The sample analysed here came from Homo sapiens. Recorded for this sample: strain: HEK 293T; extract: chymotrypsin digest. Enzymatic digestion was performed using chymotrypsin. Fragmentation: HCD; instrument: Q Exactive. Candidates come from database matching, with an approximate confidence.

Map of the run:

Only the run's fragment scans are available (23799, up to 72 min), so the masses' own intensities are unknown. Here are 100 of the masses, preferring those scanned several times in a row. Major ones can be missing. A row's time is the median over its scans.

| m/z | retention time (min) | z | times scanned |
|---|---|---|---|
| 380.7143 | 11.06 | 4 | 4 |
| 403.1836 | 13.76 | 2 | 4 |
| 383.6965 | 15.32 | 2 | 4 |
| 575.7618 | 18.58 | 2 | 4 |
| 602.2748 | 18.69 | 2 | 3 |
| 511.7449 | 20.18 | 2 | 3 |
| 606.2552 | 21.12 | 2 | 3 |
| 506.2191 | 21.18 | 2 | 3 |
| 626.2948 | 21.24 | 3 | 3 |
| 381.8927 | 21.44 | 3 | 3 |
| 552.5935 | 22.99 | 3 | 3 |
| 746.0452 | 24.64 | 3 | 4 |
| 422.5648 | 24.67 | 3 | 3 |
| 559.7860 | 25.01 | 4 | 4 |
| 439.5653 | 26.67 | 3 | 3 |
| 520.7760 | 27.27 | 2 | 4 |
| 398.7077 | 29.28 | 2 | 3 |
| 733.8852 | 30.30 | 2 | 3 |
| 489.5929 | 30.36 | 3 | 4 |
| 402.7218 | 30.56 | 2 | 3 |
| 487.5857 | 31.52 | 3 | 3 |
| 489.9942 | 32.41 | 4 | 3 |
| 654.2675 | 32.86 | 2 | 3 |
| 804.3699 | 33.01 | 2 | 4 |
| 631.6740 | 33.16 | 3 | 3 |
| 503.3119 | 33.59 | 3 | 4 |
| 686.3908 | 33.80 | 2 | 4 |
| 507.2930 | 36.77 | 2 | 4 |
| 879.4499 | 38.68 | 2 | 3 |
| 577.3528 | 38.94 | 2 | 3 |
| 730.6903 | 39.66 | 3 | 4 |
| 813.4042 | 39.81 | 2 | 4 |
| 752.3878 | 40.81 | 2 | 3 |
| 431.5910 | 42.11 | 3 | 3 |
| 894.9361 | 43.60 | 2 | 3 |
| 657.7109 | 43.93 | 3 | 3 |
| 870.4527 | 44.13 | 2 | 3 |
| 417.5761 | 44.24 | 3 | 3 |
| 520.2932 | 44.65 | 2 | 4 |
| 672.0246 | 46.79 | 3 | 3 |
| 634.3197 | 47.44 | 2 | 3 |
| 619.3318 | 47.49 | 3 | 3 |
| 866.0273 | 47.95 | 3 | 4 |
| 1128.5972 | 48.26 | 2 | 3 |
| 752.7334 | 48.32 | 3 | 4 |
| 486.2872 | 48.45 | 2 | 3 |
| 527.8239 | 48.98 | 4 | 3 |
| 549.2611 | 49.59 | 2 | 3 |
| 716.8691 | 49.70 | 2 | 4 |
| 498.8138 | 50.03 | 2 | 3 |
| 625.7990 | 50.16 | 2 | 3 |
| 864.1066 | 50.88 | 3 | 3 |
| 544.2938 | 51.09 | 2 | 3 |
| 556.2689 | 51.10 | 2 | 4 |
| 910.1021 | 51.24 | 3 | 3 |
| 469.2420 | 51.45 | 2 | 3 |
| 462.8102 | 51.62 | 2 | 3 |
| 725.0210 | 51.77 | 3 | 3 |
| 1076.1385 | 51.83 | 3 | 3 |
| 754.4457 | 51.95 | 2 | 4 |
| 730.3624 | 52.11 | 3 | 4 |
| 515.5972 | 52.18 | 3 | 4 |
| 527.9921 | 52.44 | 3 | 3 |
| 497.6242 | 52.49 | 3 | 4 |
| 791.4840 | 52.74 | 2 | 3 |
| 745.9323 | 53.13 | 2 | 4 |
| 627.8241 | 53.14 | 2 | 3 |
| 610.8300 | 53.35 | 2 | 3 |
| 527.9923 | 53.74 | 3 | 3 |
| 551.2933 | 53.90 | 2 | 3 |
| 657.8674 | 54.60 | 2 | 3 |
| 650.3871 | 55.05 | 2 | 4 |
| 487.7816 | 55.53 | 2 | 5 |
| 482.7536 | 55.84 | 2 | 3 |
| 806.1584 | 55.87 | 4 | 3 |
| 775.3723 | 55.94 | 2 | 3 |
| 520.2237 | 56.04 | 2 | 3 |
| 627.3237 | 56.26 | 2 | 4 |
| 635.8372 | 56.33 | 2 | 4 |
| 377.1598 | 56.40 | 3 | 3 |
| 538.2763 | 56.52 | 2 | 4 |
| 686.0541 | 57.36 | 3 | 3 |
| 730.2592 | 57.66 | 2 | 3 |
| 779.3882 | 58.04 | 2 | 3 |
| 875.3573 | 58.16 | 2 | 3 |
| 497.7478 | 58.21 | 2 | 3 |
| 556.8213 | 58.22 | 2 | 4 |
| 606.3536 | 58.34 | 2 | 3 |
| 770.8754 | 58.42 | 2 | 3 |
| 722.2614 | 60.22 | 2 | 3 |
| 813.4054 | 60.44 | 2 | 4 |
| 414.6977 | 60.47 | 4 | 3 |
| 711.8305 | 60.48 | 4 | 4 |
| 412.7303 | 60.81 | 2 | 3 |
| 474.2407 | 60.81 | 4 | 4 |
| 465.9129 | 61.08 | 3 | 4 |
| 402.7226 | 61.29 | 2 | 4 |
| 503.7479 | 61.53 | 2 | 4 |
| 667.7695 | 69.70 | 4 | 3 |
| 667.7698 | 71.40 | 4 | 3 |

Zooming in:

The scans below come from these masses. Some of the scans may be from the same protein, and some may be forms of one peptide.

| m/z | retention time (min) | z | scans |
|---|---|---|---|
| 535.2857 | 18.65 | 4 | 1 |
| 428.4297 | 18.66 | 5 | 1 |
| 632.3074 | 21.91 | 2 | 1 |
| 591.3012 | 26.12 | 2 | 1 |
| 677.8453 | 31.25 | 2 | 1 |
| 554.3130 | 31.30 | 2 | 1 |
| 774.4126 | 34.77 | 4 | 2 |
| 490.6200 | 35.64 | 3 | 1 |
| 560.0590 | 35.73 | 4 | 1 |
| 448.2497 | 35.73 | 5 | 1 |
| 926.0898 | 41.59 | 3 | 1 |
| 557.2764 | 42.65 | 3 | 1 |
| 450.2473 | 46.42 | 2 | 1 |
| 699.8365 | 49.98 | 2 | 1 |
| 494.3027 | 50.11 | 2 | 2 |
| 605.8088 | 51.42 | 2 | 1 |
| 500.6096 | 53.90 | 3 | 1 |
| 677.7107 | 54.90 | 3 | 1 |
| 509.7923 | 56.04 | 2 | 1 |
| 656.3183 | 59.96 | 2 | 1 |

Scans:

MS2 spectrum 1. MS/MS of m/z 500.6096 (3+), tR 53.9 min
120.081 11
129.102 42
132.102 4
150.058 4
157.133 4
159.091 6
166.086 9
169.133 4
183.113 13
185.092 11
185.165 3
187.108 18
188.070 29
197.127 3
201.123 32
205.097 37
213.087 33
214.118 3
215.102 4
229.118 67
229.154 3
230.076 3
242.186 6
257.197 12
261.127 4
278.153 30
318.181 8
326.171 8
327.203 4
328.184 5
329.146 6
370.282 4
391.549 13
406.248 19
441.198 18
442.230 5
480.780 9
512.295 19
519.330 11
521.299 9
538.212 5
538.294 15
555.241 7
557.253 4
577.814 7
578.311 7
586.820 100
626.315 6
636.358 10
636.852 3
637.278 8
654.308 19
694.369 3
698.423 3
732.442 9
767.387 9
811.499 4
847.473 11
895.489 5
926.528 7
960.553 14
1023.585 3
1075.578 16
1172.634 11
Top candidate: LDVPDLDNVIKKM, 99%
Explained peaks: 586.820 = y(10)^2+, 229.118 = b(2), 213.087 = int. PD, 201.123 = a(2), 278.153 = y(2), 406.248 = y(3), 654.308 = int. PDLDNV, 441.198 = int. PDLD, 187.108 = int. DV-28, 1075.578 = y(9), 538.294 = y(9)^2+, 960.553 = y(8), 391.549 = y(10)^3+, 257.197 = int. KK, 185.092 = int. PD-28, 1172.634 = y(10), 519.330 = y(4), 847.473 = y(7), 636.358 = y(11)^2+, 480.780 = y(8)^2+, 732.442 = y(6), 326.171 = int. PDL, 555.241 = int. PDLDN, 578.311 = y(10)-17^2+, 577.814 = y(10)-18^2+, 329.146 = int. DNV, 242.186 = int. IK, 442.230 = int. LDNV, 328.184 = b(3), 150.058 = y(1), 215.102 = int. DV, 327.203 = int. NVI, 370.282 = int. IKK, 261.127 = y(2)-17, 169.133 = int. VP-28, 197.127 = int. VP, 230.076 = int. DN, 214.118 = int. NV

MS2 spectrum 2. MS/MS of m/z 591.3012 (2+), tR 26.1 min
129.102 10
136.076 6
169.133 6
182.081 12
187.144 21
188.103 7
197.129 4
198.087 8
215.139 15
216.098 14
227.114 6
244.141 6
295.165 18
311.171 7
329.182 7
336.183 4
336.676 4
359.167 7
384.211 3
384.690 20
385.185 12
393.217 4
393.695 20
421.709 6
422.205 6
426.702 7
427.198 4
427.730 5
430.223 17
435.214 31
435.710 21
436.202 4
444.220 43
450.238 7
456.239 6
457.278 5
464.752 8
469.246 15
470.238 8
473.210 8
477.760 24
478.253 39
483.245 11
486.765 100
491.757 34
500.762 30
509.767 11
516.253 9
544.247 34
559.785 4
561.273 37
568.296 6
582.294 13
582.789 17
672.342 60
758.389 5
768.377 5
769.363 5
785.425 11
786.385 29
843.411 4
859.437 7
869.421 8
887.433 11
Top candidate: SRDNAKNTLY, 98%
Explained peaks: 672.342 = b(6), 444.220 = b(8)^2+, 491.757 = b(9)-18^2+, 544.247 = b(5), 435.214 = b(8)-18^2+, 500.762 = b(9)^2+, 786.385 = b(7), 187.144 = int. TL-28, 435.710 = b(8)-17^2+, 384.690 = b(7)-18^2+, 393.695 = b(7)^2+, 295.165 = y(2), 582.789 = p-17^2+, 215.139 = int. TL, 216.098 = int. NT, 582.294 = p-18^2+, 182.081 = y(1), 385.185 = b(7)-17^2+, 887.433 = b(8), 516.253 = a(5), 473.210 = b(4), 869.421 = b(8)-18, 198.087 = int. NT-18, 359.167 = b(3), 188.103 = int. NT-28, 311.171 = int. NTL-18, 329.182 = int. NTL, 859.437 = a(8), 136.076 = imm Y, 227.114 = b(2)-17, 244.141 = b(2), 769.363 = b(7)-17, 758.389 = a(7), 457.278 = int. KNTL, 768.377 = b(7)-18, 197.129 = int. TL-18, 336.676 = b(6)^2+

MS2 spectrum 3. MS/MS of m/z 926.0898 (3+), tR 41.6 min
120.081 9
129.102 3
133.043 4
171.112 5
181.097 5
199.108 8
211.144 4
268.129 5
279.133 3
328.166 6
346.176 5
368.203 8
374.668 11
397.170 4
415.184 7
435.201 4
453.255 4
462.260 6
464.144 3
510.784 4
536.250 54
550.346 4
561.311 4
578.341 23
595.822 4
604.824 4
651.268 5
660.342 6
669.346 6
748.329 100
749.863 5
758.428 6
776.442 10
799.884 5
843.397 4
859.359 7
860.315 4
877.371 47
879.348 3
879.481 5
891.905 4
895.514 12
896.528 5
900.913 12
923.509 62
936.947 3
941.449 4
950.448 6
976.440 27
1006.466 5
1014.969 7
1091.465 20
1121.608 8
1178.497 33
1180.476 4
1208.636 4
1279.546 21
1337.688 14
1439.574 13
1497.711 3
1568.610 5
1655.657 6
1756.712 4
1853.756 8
Top candidate: GPGRPLPTFPTSEC[+57.0215]TSDVEPDTREM, 99%
Explained peaks: 748.329 = y(6), 923.509 = b(9), 536.250 = y(4), 877.371 = y(7), 1178.497 = y(10), 976.440 = y(8), 578.341 = b(6), 1279.546 = y(11), 1091.465 = y(9), 1337.688 = b(13), 1439.574 = y(12), 900.913 = b(17)^2+, 895.514 = a(9), 374.668 = y(6)^2+, 776.442 = b(8), 120.081 = imm F, 368.203 = b(4), 1121.608 = b(11), 199.108 = int. PT, 1853.756 = y(16), 859.359 = y(7)-18, 1014.969 = b(19)^2+, 415.184 = int. PTSE, 1655.657 = y(14), 669.346 = b(13)^2+, 462.260 = b(9)^2+, 660.342 = b(13)-18^2+, 758.428 = b(8)-18, 328.166 = int. PTF-18, 950.448 = b(18)^2+, 799.884 = b(15)^2+, 181.097 = int. PT-18, 1568.610 = y(13), 346.176 = int. PTF, 171.112 = int. PT-28, 595.822 = b(12)-18^2+, 561.311 = b(11)^2+, 891.905 = b(17)-18^2+, 1756.712 = y(15), 941.449 = b(18)-18^2+, 435.201 = y(3), 604.824 = b(12)^2+, 550.346 = a(6), 211.144 = int. PL, 133.043 = imm C(cam), 1208.636 = b(12), 510.784 = b(10)^2+, 453.255 = b(9)-18^2+, 843.397 = b(16)^2+, 464.144 = int. C[+57.0215]TSD, 1497.711 = b(14)

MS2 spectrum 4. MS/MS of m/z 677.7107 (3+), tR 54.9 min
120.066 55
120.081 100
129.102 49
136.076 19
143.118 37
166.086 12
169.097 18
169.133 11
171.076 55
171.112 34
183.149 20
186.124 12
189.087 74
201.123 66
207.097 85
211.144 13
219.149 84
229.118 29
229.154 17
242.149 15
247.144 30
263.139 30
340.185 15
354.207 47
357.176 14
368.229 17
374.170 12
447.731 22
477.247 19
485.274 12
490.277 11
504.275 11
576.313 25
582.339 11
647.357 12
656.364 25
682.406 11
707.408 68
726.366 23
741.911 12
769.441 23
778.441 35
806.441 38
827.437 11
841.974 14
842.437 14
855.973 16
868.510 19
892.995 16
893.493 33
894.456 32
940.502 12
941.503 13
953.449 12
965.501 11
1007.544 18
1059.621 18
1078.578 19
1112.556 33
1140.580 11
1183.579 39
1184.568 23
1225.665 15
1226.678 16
Top candidate: VFPLEKEEPAIAPIEHVL, 90%
Explained peaks: 120.081 = imm F, 219.149 = a(2), 707.408 = y(6), 354.207 = y(6)^2+, 778.441 = y(7), 893.493 = y(16)^2+ 13C, 247.144 = b(2), 576.313 = int. PIEHV, 726.366 = int. PLEKEE, 477.247 = int. PIEH, 1059.621 = y(10), 368.229 = y(3), 892.995 = y(16)^2+, 340.185 = int. PLE, 941.503 = b(17)-18^2+, 1140.580 = b(10)

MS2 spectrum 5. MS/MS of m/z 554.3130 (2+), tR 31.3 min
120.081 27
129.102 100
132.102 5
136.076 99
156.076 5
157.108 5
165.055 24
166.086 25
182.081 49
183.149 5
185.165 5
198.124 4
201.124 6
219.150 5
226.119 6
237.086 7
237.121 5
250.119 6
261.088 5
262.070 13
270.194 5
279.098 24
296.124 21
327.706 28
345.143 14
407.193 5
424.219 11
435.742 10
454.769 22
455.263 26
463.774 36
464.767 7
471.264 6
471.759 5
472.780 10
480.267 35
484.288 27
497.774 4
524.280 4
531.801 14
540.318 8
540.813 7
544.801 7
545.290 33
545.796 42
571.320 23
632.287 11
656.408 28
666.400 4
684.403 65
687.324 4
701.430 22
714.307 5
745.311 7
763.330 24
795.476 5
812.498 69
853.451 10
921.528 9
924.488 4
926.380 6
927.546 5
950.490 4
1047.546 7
Top candidate: RLVDSIKNY, 99%
Explained peaks: 136.076 = imm Y, 812.498 = b(7), 684.403 = b(6), 182.081 = y(1), 545.796 = p-17^2+, 463.774 = b(8)^2+, 656.408 = a(6), 484.288 = b(4), 455.263 = b(8)-17^2+, 279.098 = y(2)-17, 571.320 = b(5), 454.769 = b(8)-18^2+, 296.124 = y(2), 424.219 = y(3), 201.124 = int. SI, 407.193 = y(3)-17, 270.194 = b(2), 795.476 = b(7)-17, 666.400 = b(6)-18

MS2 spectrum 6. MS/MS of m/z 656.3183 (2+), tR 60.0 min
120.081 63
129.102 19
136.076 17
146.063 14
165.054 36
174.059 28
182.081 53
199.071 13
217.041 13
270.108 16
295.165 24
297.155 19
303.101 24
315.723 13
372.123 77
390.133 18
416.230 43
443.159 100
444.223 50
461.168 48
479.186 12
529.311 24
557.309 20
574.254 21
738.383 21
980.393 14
Top candidate: [+42.0106]-MESALPAAGFLY, 99%
Explained peaks: 443.159 = b(4)-18, 372.123 = b(3)-18, 120.081 = imm F, 182.081 = y(1), 444.223 = int. PAAGF, 461.168 = b(4), 174.059 = b(1), 295.165 = y(2), 303.101 = b(2), 738.383 = y(7), 574.254 = b(5), 557.309 = int. PAAGFL, 297.155 = int. PAAG, 390.133 = b(3), 136.076 = imm Y, 146.063 = a(1)

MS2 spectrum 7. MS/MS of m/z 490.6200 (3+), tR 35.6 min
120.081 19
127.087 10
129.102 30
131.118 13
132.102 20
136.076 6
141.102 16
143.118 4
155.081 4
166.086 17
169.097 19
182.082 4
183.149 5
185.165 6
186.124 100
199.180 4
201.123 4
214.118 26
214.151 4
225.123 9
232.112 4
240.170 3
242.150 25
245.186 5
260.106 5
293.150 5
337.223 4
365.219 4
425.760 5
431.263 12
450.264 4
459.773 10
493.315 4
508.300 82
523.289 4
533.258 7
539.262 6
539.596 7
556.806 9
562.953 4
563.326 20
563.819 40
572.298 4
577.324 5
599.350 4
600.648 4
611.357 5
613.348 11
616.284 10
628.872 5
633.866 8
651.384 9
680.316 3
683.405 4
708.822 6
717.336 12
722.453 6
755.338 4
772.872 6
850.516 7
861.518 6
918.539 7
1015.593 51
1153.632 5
Top candidate: NVIQPGPIKTKGAF, 99%
Explained peaks: 186.124 = a(2), 508.300 = y(10)^2+, 1015.593 = y(10), 563.819 = y(11)-17^2+, 214.118 = b(2), 242.150 = int. IQ, 563.326 = y(11)-18^2+, 120.081 = imm F, 166.086 = y(1), 431.263 = y(8)^2+, 459.773 = y(9)^2+, 127.087 = int. PG-28, 651.384 = y(6), 918.539 = y(9), 861.518 = y(8), 628.872 = y(12)^2+, 523.289 = y(5), 155.081 = int. PG, 365.219 = int. PGPI, 493.315 = int. PGPIK

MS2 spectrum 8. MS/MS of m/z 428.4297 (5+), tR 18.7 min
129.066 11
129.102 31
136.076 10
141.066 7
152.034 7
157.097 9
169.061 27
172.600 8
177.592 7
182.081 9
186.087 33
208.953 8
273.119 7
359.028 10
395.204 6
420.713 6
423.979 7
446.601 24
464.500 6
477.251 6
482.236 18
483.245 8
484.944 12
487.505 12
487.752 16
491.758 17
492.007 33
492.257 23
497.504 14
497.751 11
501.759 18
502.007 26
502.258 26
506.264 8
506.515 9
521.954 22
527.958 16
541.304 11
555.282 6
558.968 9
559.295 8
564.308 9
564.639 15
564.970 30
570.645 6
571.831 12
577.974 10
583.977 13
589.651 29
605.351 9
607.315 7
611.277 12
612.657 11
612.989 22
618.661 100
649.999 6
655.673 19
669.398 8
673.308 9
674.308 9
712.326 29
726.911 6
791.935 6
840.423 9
Top candidate: VGQSGQEDKKKIKTESGRY, 99%
Explained peaks: 618.661 = y(16)^3+, 129.102 = a(2), 712.326 = y(6), 589.651 = y(15)^3+, 446.601 = y(11)^3+, 482.236 = y(4), 527.958 = y(13)^3+, 611.277 = y(5), 484.944 = y(12)^3+, 541.304 = y(9)^2+, 136.076 = imm Y, 157.097 = b(2), 182.081 = y(1), 605.351 = y(10)^2+, 840.423 = y(7), 669.398 = y(11)^2+, 273.119 = int. GQS, 570.645 = y(14)^3+, 420.713 = y(7)^2+, 395.204 = y(3), 477.251 = y(8)^2+, 726.911 = y(12)^2+

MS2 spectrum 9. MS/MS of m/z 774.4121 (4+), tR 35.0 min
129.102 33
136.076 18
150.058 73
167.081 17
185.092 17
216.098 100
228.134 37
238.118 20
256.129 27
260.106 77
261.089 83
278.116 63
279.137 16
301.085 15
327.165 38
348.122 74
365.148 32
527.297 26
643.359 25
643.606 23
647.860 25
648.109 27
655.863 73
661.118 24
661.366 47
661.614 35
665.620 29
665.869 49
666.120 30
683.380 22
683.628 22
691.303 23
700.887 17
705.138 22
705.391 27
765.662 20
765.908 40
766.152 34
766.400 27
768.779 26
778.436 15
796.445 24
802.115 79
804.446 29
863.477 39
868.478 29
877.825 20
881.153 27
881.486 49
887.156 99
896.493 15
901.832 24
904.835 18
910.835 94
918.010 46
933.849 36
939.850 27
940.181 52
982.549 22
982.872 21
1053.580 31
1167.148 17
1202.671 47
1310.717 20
Top candidate: no peptide assigned

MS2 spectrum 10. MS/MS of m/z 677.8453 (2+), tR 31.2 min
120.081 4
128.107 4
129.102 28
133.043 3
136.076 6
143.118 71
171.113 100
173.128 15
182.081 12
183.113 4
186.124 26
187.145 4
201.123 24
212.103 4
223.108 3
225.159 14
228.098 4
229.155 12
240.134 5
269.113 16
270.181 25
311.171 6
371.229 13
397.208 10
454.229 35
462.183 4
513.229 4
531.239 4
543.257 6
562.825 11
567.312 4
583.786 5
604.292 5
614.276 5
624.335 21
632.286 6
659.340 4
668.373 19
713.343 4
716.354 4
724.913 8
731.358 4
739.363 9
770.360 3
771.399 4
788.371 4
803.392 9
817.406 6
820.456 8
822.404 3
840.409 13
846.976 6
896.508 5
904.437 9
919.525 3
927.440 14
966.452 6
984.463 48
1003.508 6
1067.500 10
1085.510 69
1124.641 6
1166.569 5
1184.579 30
Top candidate: AVVTGSTDGIGKSY, 99%
Explained peaks: 171.113 = b(2), 143.118 = a(2), 1085.510 = y(11), 984.463 = y(10), 454.229 = y(4), 1184.579 = y(12), 186.124 = int. GK, 270.181 = b(3), 201.123 = int. VT, 624.335 = y(6), 269.113 = y(2), 173.128 = int. VT-28, 927.440 = y(9), 371.229 = b(4), 840.409 = y(8), 182.081 = y(1), 397.208 = y(3), 1067.500 = y(11)-18, 739.363 = y(7), 966.452 = y(10)-18, 136.076 = imm Y, 543.257 = y(11)^2+, 583.786 = y(12)-18^2+, 1166.569 = y(12)-18, 183.113 = int. VT-18, 567.312 = y(5), 731.358 = b(8), 713.343 = b(8)-18, 788.371 = b(9), 822.404 = y(8)-18, 770.360 = b(9)-18

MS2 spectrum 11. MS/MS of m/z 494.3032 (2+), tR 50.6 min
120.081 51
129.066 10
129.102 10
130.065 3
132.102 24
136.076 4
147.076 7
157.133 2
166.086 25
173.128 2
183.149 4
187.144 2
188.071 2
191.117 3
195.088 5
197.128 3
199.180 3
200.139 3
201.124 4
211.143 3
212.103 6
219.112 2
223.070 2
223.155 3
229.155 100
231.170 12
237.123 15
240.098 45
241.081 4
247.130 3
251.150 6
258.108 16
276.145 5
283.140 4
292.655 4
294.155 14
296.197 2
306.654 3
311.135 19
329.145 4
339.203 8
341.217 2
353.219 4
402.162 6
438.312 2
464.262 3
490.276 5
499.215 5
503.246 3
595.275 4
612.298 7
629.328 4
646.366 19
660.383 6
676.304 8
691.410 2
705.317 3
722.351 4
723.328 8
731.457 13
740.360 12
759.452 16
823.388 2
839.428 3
Top candidate: HGVPVVGIPL, 99%
Explained peaks: 229.155 = y(2), 132.102 = y(1), 646.366 = b(7), 759.452 = b(8), 294.155 = b(3), 731.457 = a(8), 490.276 = b(5), 195.088 = b(2), 276.145 = b(3)-18, 353.219 = int. GVPV, 211.143 = y(2)-18, 296.197 = int. VPV

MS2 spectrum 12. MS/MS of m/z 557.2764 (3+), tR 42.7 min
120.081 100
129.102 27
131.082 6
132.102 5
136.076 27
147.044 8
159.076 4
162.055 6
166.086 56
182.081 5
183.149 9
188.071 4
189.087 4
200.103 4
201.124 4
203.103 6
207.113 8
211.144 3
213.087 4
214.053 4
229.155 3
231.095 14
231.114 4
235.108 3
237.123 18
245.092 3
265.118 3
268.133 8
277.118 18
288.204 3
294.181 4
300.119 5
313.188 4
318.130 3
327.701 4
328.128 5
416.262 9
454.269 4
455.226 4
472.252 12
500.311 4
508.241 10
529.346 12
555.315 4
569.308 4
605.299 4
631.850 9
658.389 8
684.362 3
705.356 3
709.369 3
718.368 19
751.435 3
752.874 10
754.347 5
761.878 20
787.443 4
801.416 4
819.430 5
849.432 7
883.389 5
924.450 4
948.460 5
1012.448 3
Top candidate: FSSRFEEEELQRL, 99%
Explained peaks: 120.081 = imm F, 761.878 = y(12)^2+, 718.368 = y(11)^2+, 529.346 = y(4), 752.874 = y(12)-18^2+, 416.262 = y(3), 658.389 = y(5), 207.113 = a(2), 754.347 = b(6), 132.102 = y(1), 883.389 = b(7), 231.114 = b(4)-17^2+, 235.108 = b(2), 288.204 = y(2), 1012.448 = b(8)

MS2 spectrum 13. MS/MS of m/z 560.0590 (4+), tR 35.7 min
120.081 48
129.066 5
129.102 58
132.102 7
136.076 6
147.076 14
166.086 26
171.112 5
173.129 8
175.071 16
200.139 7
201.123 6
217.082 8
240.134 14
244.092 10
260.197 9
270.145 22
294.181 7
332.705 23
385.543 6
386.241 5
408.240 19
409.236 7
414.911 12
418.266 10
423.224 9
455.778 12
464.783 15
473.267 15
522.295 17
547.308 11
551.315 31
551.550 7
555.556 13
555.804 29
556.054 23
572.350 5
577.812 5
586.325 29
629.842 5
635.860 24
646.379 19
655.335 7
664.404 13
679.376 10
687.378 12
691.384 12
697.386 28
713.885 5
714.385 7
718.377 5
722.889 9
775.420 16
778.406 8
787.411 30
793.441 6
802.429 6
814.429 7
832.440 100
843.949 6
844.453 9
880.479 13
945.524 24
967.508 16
Top candidate: ISRSKDKLDQVSSEIKEKF, 99%
Explained peaks: 120.081 = imm F, 551.315 = y(4), 787.411 = b(14)^2+, 586.325 = b(10)^2+, 555.804 = p-17^4+, 166.086 = y(1), 635.860 = b(11)^2+, 332.705 = y(5)^2+, 556.054 = p-17^4+ 13C, 408.240 = b(7)^2+, 522.295 = b(9)^2+, 967.508 = y(8), 464.783 = b(8)^2+, 555.556 = p-18^4+, 664.404 = y(5), 880.479 = y(7), 455.778 = b(8)-18^2+, 691.384 = b(18)^3+, 687.378 = b(6), 679.376 = b(12)^2+, 244.092 = int. DQ, 423.224 = y(3), 722.889 = b(13)^2+, 844.453 = b(15)^2+ 13C, 778.406 = b(14)-18^2+, 173.129 = a(2), 217.082 = int. SE, 294.181 = y(2), 655.335 = y(11)^2+, 714.385 = b(13)-17^2+, 843.949 = b(15)^2+, 793.441 = y(6), 201.123 = b(2), 386.241 = int. KEK, 577.812 = b(10)-17^2+, 572.350 = b(5), 713.885 = b(13)-18^2+
Likely co-fragmented peptide: SSIGEVESAKL, 2+, precursor 560.30. Ions: 132.102 = y(1), 175.071 = b(2), 260.197 = y(2), 418.266 = y(4), 547.308 = y(5), 646.379 = y(6), 775.420 = y(7), 832.440 = y(8), 945.524 = y(9)

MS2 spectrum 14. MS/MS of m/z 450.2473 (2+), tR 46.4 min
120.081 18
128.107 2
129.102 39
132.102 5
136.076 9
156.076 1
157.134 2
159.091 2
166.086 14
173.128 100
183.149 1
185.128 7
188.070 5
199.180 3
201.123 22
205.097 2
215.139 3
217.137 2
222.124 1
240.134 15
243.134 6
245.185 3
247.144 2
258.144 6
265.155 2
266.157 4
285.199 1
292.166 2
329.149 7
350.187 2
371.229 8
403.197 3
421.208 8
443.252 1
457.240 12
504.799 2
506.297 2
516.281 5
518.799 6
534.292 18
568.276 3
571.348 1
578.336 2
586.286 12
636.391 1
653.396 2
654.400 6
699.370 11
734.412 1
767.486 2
Top candidate: SLIEKYF, 99%
Explained peaks: 173.128 = a(2), 201.123 = b(2), 120.081 = imm F, 534.292 = int. IEKY, 240.134 = int. EK-18, 166.086 = y(1), 457.240 = y(3), 586.286 = y(4), 699.370 = y(5), 136.076 = imm Y, 421.208 = int. EKY, 371.229 = int. IEK, 329.149 = y(2), 243.134 = int. IE, 258.144 = int. EK, 215.139 = int. IE-28, 568.276 = y(4)-18, 403.197 = int. EKY-18, 292.166 = int. KY, 350.187 = y(5)^2+, 571.348 = b(5), 734.412 = b(6), 443.252 = b(4)

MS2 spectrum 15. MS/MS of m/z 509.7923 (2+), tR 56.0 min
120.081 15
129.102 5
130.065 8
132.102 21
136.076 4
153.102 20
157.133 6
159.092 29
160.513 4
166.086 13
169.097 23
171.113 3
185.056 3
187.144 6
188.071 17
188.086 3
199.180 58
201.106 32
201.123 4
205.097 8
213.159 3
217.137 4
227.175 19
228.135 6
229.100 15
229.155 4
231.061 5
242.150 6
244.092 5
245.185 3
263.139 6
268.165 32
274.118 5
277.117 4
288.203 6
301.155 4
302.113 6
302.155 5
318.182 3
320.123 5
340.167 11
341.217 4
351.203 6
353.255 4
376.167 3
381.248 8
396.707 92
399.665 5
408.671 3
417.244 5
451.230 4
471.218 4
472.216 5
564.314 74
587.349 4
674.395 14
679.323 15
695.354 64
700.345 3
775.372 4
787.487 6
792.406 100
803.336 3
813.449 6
Top candidate: LLPMFERL, 98%
Explained peaks: 792.406 = y(6), 396.707 = y(6)^2+, 564.314 = y(4), 695.354 = y(5), 199.180 = a(2), 201.106 = int. PM-28, 132.102 = y(1), 227.175 = b(2), 229.100 = int. PM, 120.081 = imm F, 288.203 = y(2), 417.244 = y(3), 277.117 = int. FE, 376.167 = int. PMF

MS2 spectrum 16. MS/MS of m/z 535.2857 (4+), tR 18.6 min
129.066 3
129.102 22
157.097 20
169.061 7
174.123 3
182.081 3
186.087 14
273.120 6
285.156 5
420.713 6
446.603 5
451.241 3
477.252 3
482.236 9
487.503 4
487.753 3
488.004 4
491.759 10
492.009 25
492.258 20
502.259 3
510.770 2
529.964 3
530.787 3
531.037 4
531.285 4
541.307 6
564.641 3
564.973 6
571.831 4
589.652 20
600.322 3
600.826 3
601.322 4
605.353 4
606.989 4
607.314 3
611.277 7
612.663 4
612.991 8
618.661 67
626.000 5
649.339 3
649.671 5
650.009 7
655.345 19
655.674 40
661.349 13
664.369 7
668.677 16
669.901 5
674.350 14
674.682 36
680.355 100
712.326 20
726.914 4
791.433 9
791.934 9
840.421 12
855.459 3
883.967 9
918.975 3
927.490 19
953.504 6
Same neutral mass as scan 8, at another charge and at about the same time. Recurring here: that scan's y(7)^2+, y(8)^2+, y(9)^2+, y(10)^2+, y(11)^3+, y(12)^2+, y(15)^3+ and y(16)^3+.
Top candidate: VGQSGQEDKKKIKTESGRY, 99%
Explained peaks: 680.355 = y(18)^3+, 618.661 = y(16)^3+, 129.102 = a(2), 712.326 = y(6), 589.652 = y(15)^3+, 157.097 = b(2), 927.490 = y(16)^2+, 186.087 = int. GQ, 661.349 = y(17)^3+, 840.421 = y(7), 791.934 = y(13)^2+ 13C, 482.236 = y(4), 883.967 = y(15)^2+, 791.433 = y(13)^2+, 611.277 = y(5), 541.307 = y(9)^2+, 420.713 = y(7)^2+, 953.504 = y(8), 273.120 = int. GQS, 285.156 = b(3), 446.603 = y(11)^3+, 531.285 = p-18^4+ 13C2, 605.353 = y(10)^2+, 531.037 = p-18^4+ 13C, 726.914 = y(12)^2+, 530.787 = p-18^4+, 918.975 = y(16)-17^2+, 182.081 = y(1), 855.459 = y(14)^2+, 477.252 = y(8)^2+

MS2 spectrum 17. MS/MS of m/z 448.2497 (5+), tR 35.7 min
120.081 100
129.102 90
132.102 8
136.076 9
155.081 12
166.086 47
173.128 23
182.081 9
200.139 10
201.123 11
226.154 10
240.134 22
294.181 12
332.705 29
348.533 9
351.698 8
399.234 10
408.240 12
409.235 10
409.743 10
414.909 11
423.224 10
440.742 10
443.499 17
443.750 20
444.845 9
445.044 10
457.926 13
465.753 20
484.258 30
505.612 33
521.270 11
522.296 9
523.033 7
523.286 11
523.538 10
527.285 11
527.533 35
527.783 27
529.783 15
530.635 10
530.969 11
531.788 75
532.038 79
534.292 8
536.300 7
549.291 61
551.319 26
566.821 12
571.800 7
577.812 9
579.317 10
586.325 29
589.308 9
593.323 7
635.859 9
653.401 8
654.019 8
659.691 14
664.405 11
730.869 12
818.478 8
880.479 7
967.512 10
The same neutral mass as scan 13, in a different charge state and at about the same time. Shared peaks include that scan's y(1), y(2), y(3), y(4), y(5), y(5)^2+, y(7) and y(8).
Top candidate: ISRSKDKLDQVSSEIKEKF, 99%
Explained peaks: 120.081 = imm F, 166.086 = y(1), 484.258 = y(8)^2+, 332.705 = y(5)^2+, 586.325 = b(10)^2+, 551.319 = y(4), 173.128 = a(2), 294.181 = y(2), 408.240 = b(7)^2+, 201.123 = b(2), 664.405 = y(5), 967.512 = y(8), 440.742 = y(7)^2+, 445.044 = p-17^5+ 13C, 423.224 = y(3), 399.234 = b(7)-18^2+, 522.296 = b(9)^2+, 444.845 = p-17^5+, 348.533 = b(9)^3+, 635.859 = b(11)^2+, 577.812 = b(10)-17^2+, 589.308 = y(10)-17^2+, 534.292 = y(4)-17, 880.479 = y(7)

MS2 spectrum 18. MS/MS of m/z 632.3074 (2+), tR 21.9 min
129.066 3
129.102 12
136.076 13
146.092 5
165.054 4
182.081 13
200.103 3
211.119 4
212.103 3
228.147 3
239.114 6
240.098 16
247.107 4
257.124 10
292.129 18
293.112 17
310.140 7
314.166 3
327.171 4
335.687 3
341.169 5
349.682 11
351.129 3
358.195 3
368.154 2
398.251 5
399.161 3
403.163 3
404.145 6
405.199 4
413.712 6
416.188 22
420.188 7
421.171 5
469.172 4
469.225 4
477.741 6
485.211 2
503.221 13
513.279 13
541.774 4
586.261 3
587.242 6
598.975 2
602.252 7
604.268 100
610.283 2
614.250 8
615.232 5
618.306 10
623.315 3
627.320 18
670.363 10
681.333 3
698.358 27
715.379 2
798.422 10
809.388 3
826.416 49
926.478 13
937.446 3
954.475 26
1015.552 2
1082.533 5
Top candidate: ARVADNAQQQY, 99%
Explained peaks: 826.416 = b(8), 698.358 = b(7), 954.475 = b(9), 292.129 = y(2)-18, 627.320 = b(6), 293.112 = y(2)-17, 513.279 = b(5), 182.081 = y(1), 136.076 = imm Y, 926.478 = a(9), 349.682 = b(7)^2+, 798.422 = a(8), 670.363 = a(7), 257.124 = int. QQ, 420.188 = y(3)-18, 310.140 = y(2), 413.712 = b(8)^2+, 477.741 = b(9)^2+, 398.251 = b(4), 421.171 = y(3)-17, 341.169 = b(7)-17^2+, 1082.533 = b(10), 211.119 = b(2)-17, 405.199 = b(8)-17^2+, 469.225 = b(9)-17^2+, 541.774 = b(10)^2+, 228.147 = b(2), 809.388 = b(8)-17, 937.446 = b(9)-17, 200.103 = int. AQ, 681.333 = b(7)-17, 314.166 = b(6)^2+

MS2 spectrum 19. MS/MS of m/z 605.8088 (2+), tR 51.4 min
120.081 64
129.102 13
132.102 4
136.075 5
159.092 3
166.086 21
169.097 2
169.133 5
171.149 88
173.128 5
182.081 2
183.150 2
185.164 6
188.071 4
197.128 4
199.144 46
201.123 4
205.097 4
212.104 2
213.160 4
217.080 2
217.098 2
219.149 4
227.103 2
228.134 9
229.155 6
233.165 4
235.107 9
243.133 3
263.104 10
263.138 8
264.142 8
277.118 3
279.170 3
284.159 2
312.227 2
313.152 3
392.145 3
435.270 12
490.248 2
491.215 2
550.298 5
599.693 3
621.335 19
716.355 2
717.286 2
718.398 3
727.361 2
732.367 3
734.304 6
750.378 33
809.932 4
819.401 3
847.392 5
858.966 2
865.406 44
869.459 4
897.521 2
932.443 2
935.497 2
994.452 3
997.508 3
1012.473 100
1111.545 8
Top candidate: VVFDEADRLF, 99%
Explained peaks: 1012.473 = y(8), 171.149 = a(2), 120.081 = imm F, 199.144 = b(2), 865.406 = y(7), 750.378 = y(6), 166.086 = y(1), 621.335 = y(5), 435.270 = y(3), 263.104 = int. FD, 235.107 = int. FD-28, 1111.545 = y(9), 847.392 = y(7)-18, 550.298 = y(4), 392.145 = int. FDE, 732.367 = y(6)-18, 279.170 = y(2), 932.443 = b(8), 491.215 = int. VFDE

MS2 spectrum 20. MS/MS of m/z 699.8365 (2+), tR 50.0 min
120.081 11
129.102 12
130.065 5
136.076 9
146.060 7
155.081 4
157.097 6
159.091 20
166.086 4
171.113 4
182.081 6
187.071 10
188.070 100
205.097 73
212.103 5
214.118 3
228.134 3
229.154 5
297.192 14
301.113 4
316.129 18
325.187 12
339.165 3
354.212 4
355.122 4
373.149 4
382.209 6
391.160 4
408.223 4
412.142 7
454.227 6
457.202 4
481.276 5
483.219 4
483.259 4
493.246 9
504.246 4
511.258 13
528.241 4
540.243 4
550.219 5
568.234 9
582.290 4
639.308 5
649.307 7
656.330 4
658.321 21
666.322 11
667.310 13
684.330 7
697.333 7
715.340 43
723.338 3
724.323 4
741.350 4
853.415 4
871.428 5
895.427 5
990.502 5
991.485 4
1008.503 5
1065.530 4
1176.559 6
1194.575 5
Top candidate: GVGNEAGVGPGLGEW, 99%
Explained peaks: 205.097 = y(1), 715.340 = y(7), 658.321 = y(6), 159.091 = imm W, 316.129 = y(2)-18, 667.310 = b(8)-17, 325.187 = int. GPGL, 129.102 = a(2), 666.322 = b(8)-18, 187.071 = int. GE, 568.234 = b(7)-17, 684.330 = b(8), 697.333 = y(7)-18, 454.227 = int. PGLGE, 1176.559 = b(14)-18, 157.097 = b(2), 212.103 = int. GPG, 1194.575 = b(14), 990.502 = b(12)-18, 1008.503 = b(12), 871.428 = y(9), 895.427 = b(11), 301.113 = int. GNE, 373.149 = y(3)-18, 457.202 = b(5), 171.113 = int. GL, 724.323 = b(9)-17, 991.485 = b(12)-17, 528.241 = b(6), 391.160 = y(3), 155.081 = int. GP, 853.415 = y(9)-18, 1065.530 = b(13), 741.350 = b(9), 504.246 = y(4), 228.134 = int. AGV, 723.338 = b(9)-18, 214.118 = b(3)

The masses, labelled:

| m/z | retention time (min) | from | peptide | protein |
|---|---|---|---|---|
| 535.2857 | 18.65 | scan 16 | VGQSGQEDKKKIKTESGRY | DDX54 |
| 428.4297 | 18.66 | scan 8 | VGQSGQEDKKKIKTESGRY | DDX54 |
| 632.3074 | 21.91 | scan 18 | ARVADNAQQQY | DDX54 |
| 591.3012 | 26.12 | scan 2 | SRDNAKNTLY | - |
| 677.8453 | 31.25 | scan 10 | AVVTGSTDGIGKSY | HSD17B12 |
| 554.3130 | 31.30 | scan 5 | RLVDSIKNY | DDX54 |
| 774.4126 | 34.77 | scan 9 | unknown | - |
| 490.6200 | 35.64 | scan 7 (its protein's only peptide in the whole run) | NVIQPGPIKTKGAF | DECR1 (rests on one peptide) |
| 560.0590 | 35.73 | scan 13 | ISRSKDKLDQVSSEIKEKF | HSD17B12 |
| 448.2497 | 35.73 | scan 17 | ISRSKDKLDQVSSEIKEKF | HSD17B12 |
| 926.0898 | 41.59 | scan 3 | GPGRPLPTFPTSEC[+57.0215]TSDVEPDTREM | DDX54 |
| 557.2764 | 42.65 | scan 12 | FSSRFEEEELQRL | DDX54 |
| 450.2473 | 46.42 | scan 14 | SLIEKYF | KPNA2 |
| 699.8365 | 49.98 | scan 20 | GVGNEAGVGPGLGEW | HSD17B12 |
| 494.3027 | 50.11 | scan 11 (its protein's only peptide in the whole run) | HGVPVVGIPL | UGT8 (rests on one peptide) |
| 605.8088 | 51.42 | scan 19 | VVFDEADRLF | DDX54 |
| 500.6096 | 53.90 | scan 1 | LDVPDLDNVIKKM | HSD17B12 |
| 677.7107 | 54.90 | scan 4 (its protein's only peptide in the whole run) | VFPLEKEEPAIAPIEHVL | UTP14A (rests on one peptide) |
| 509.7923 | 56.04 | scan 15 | LLPMFERL | DDX54 |
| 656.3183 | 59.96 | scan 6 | [+42.0106]-MESALPAAGFLY | HSD17B12 |

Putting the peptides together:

- Scans 1, 6, 10, 13, 17 and 20: 5 peptides of Very-long-chain 3-oxoacyl-CoA reductase (HSD17B12, Q53GQ0). These scans cover residues 1-12, 38-66, 80-98 and 145-157 of its 312 residues.
- Scans 3, 5, 8, 12, 15, 16, 18 and 19: 7 peptides of ATP-dependent RNA helicase DDX54 (DDX54, Q8TDD1). These scans cover residues 60-84, 151-158, 244-253, 509-519, 548-569 and 740-758 of its 881 residues.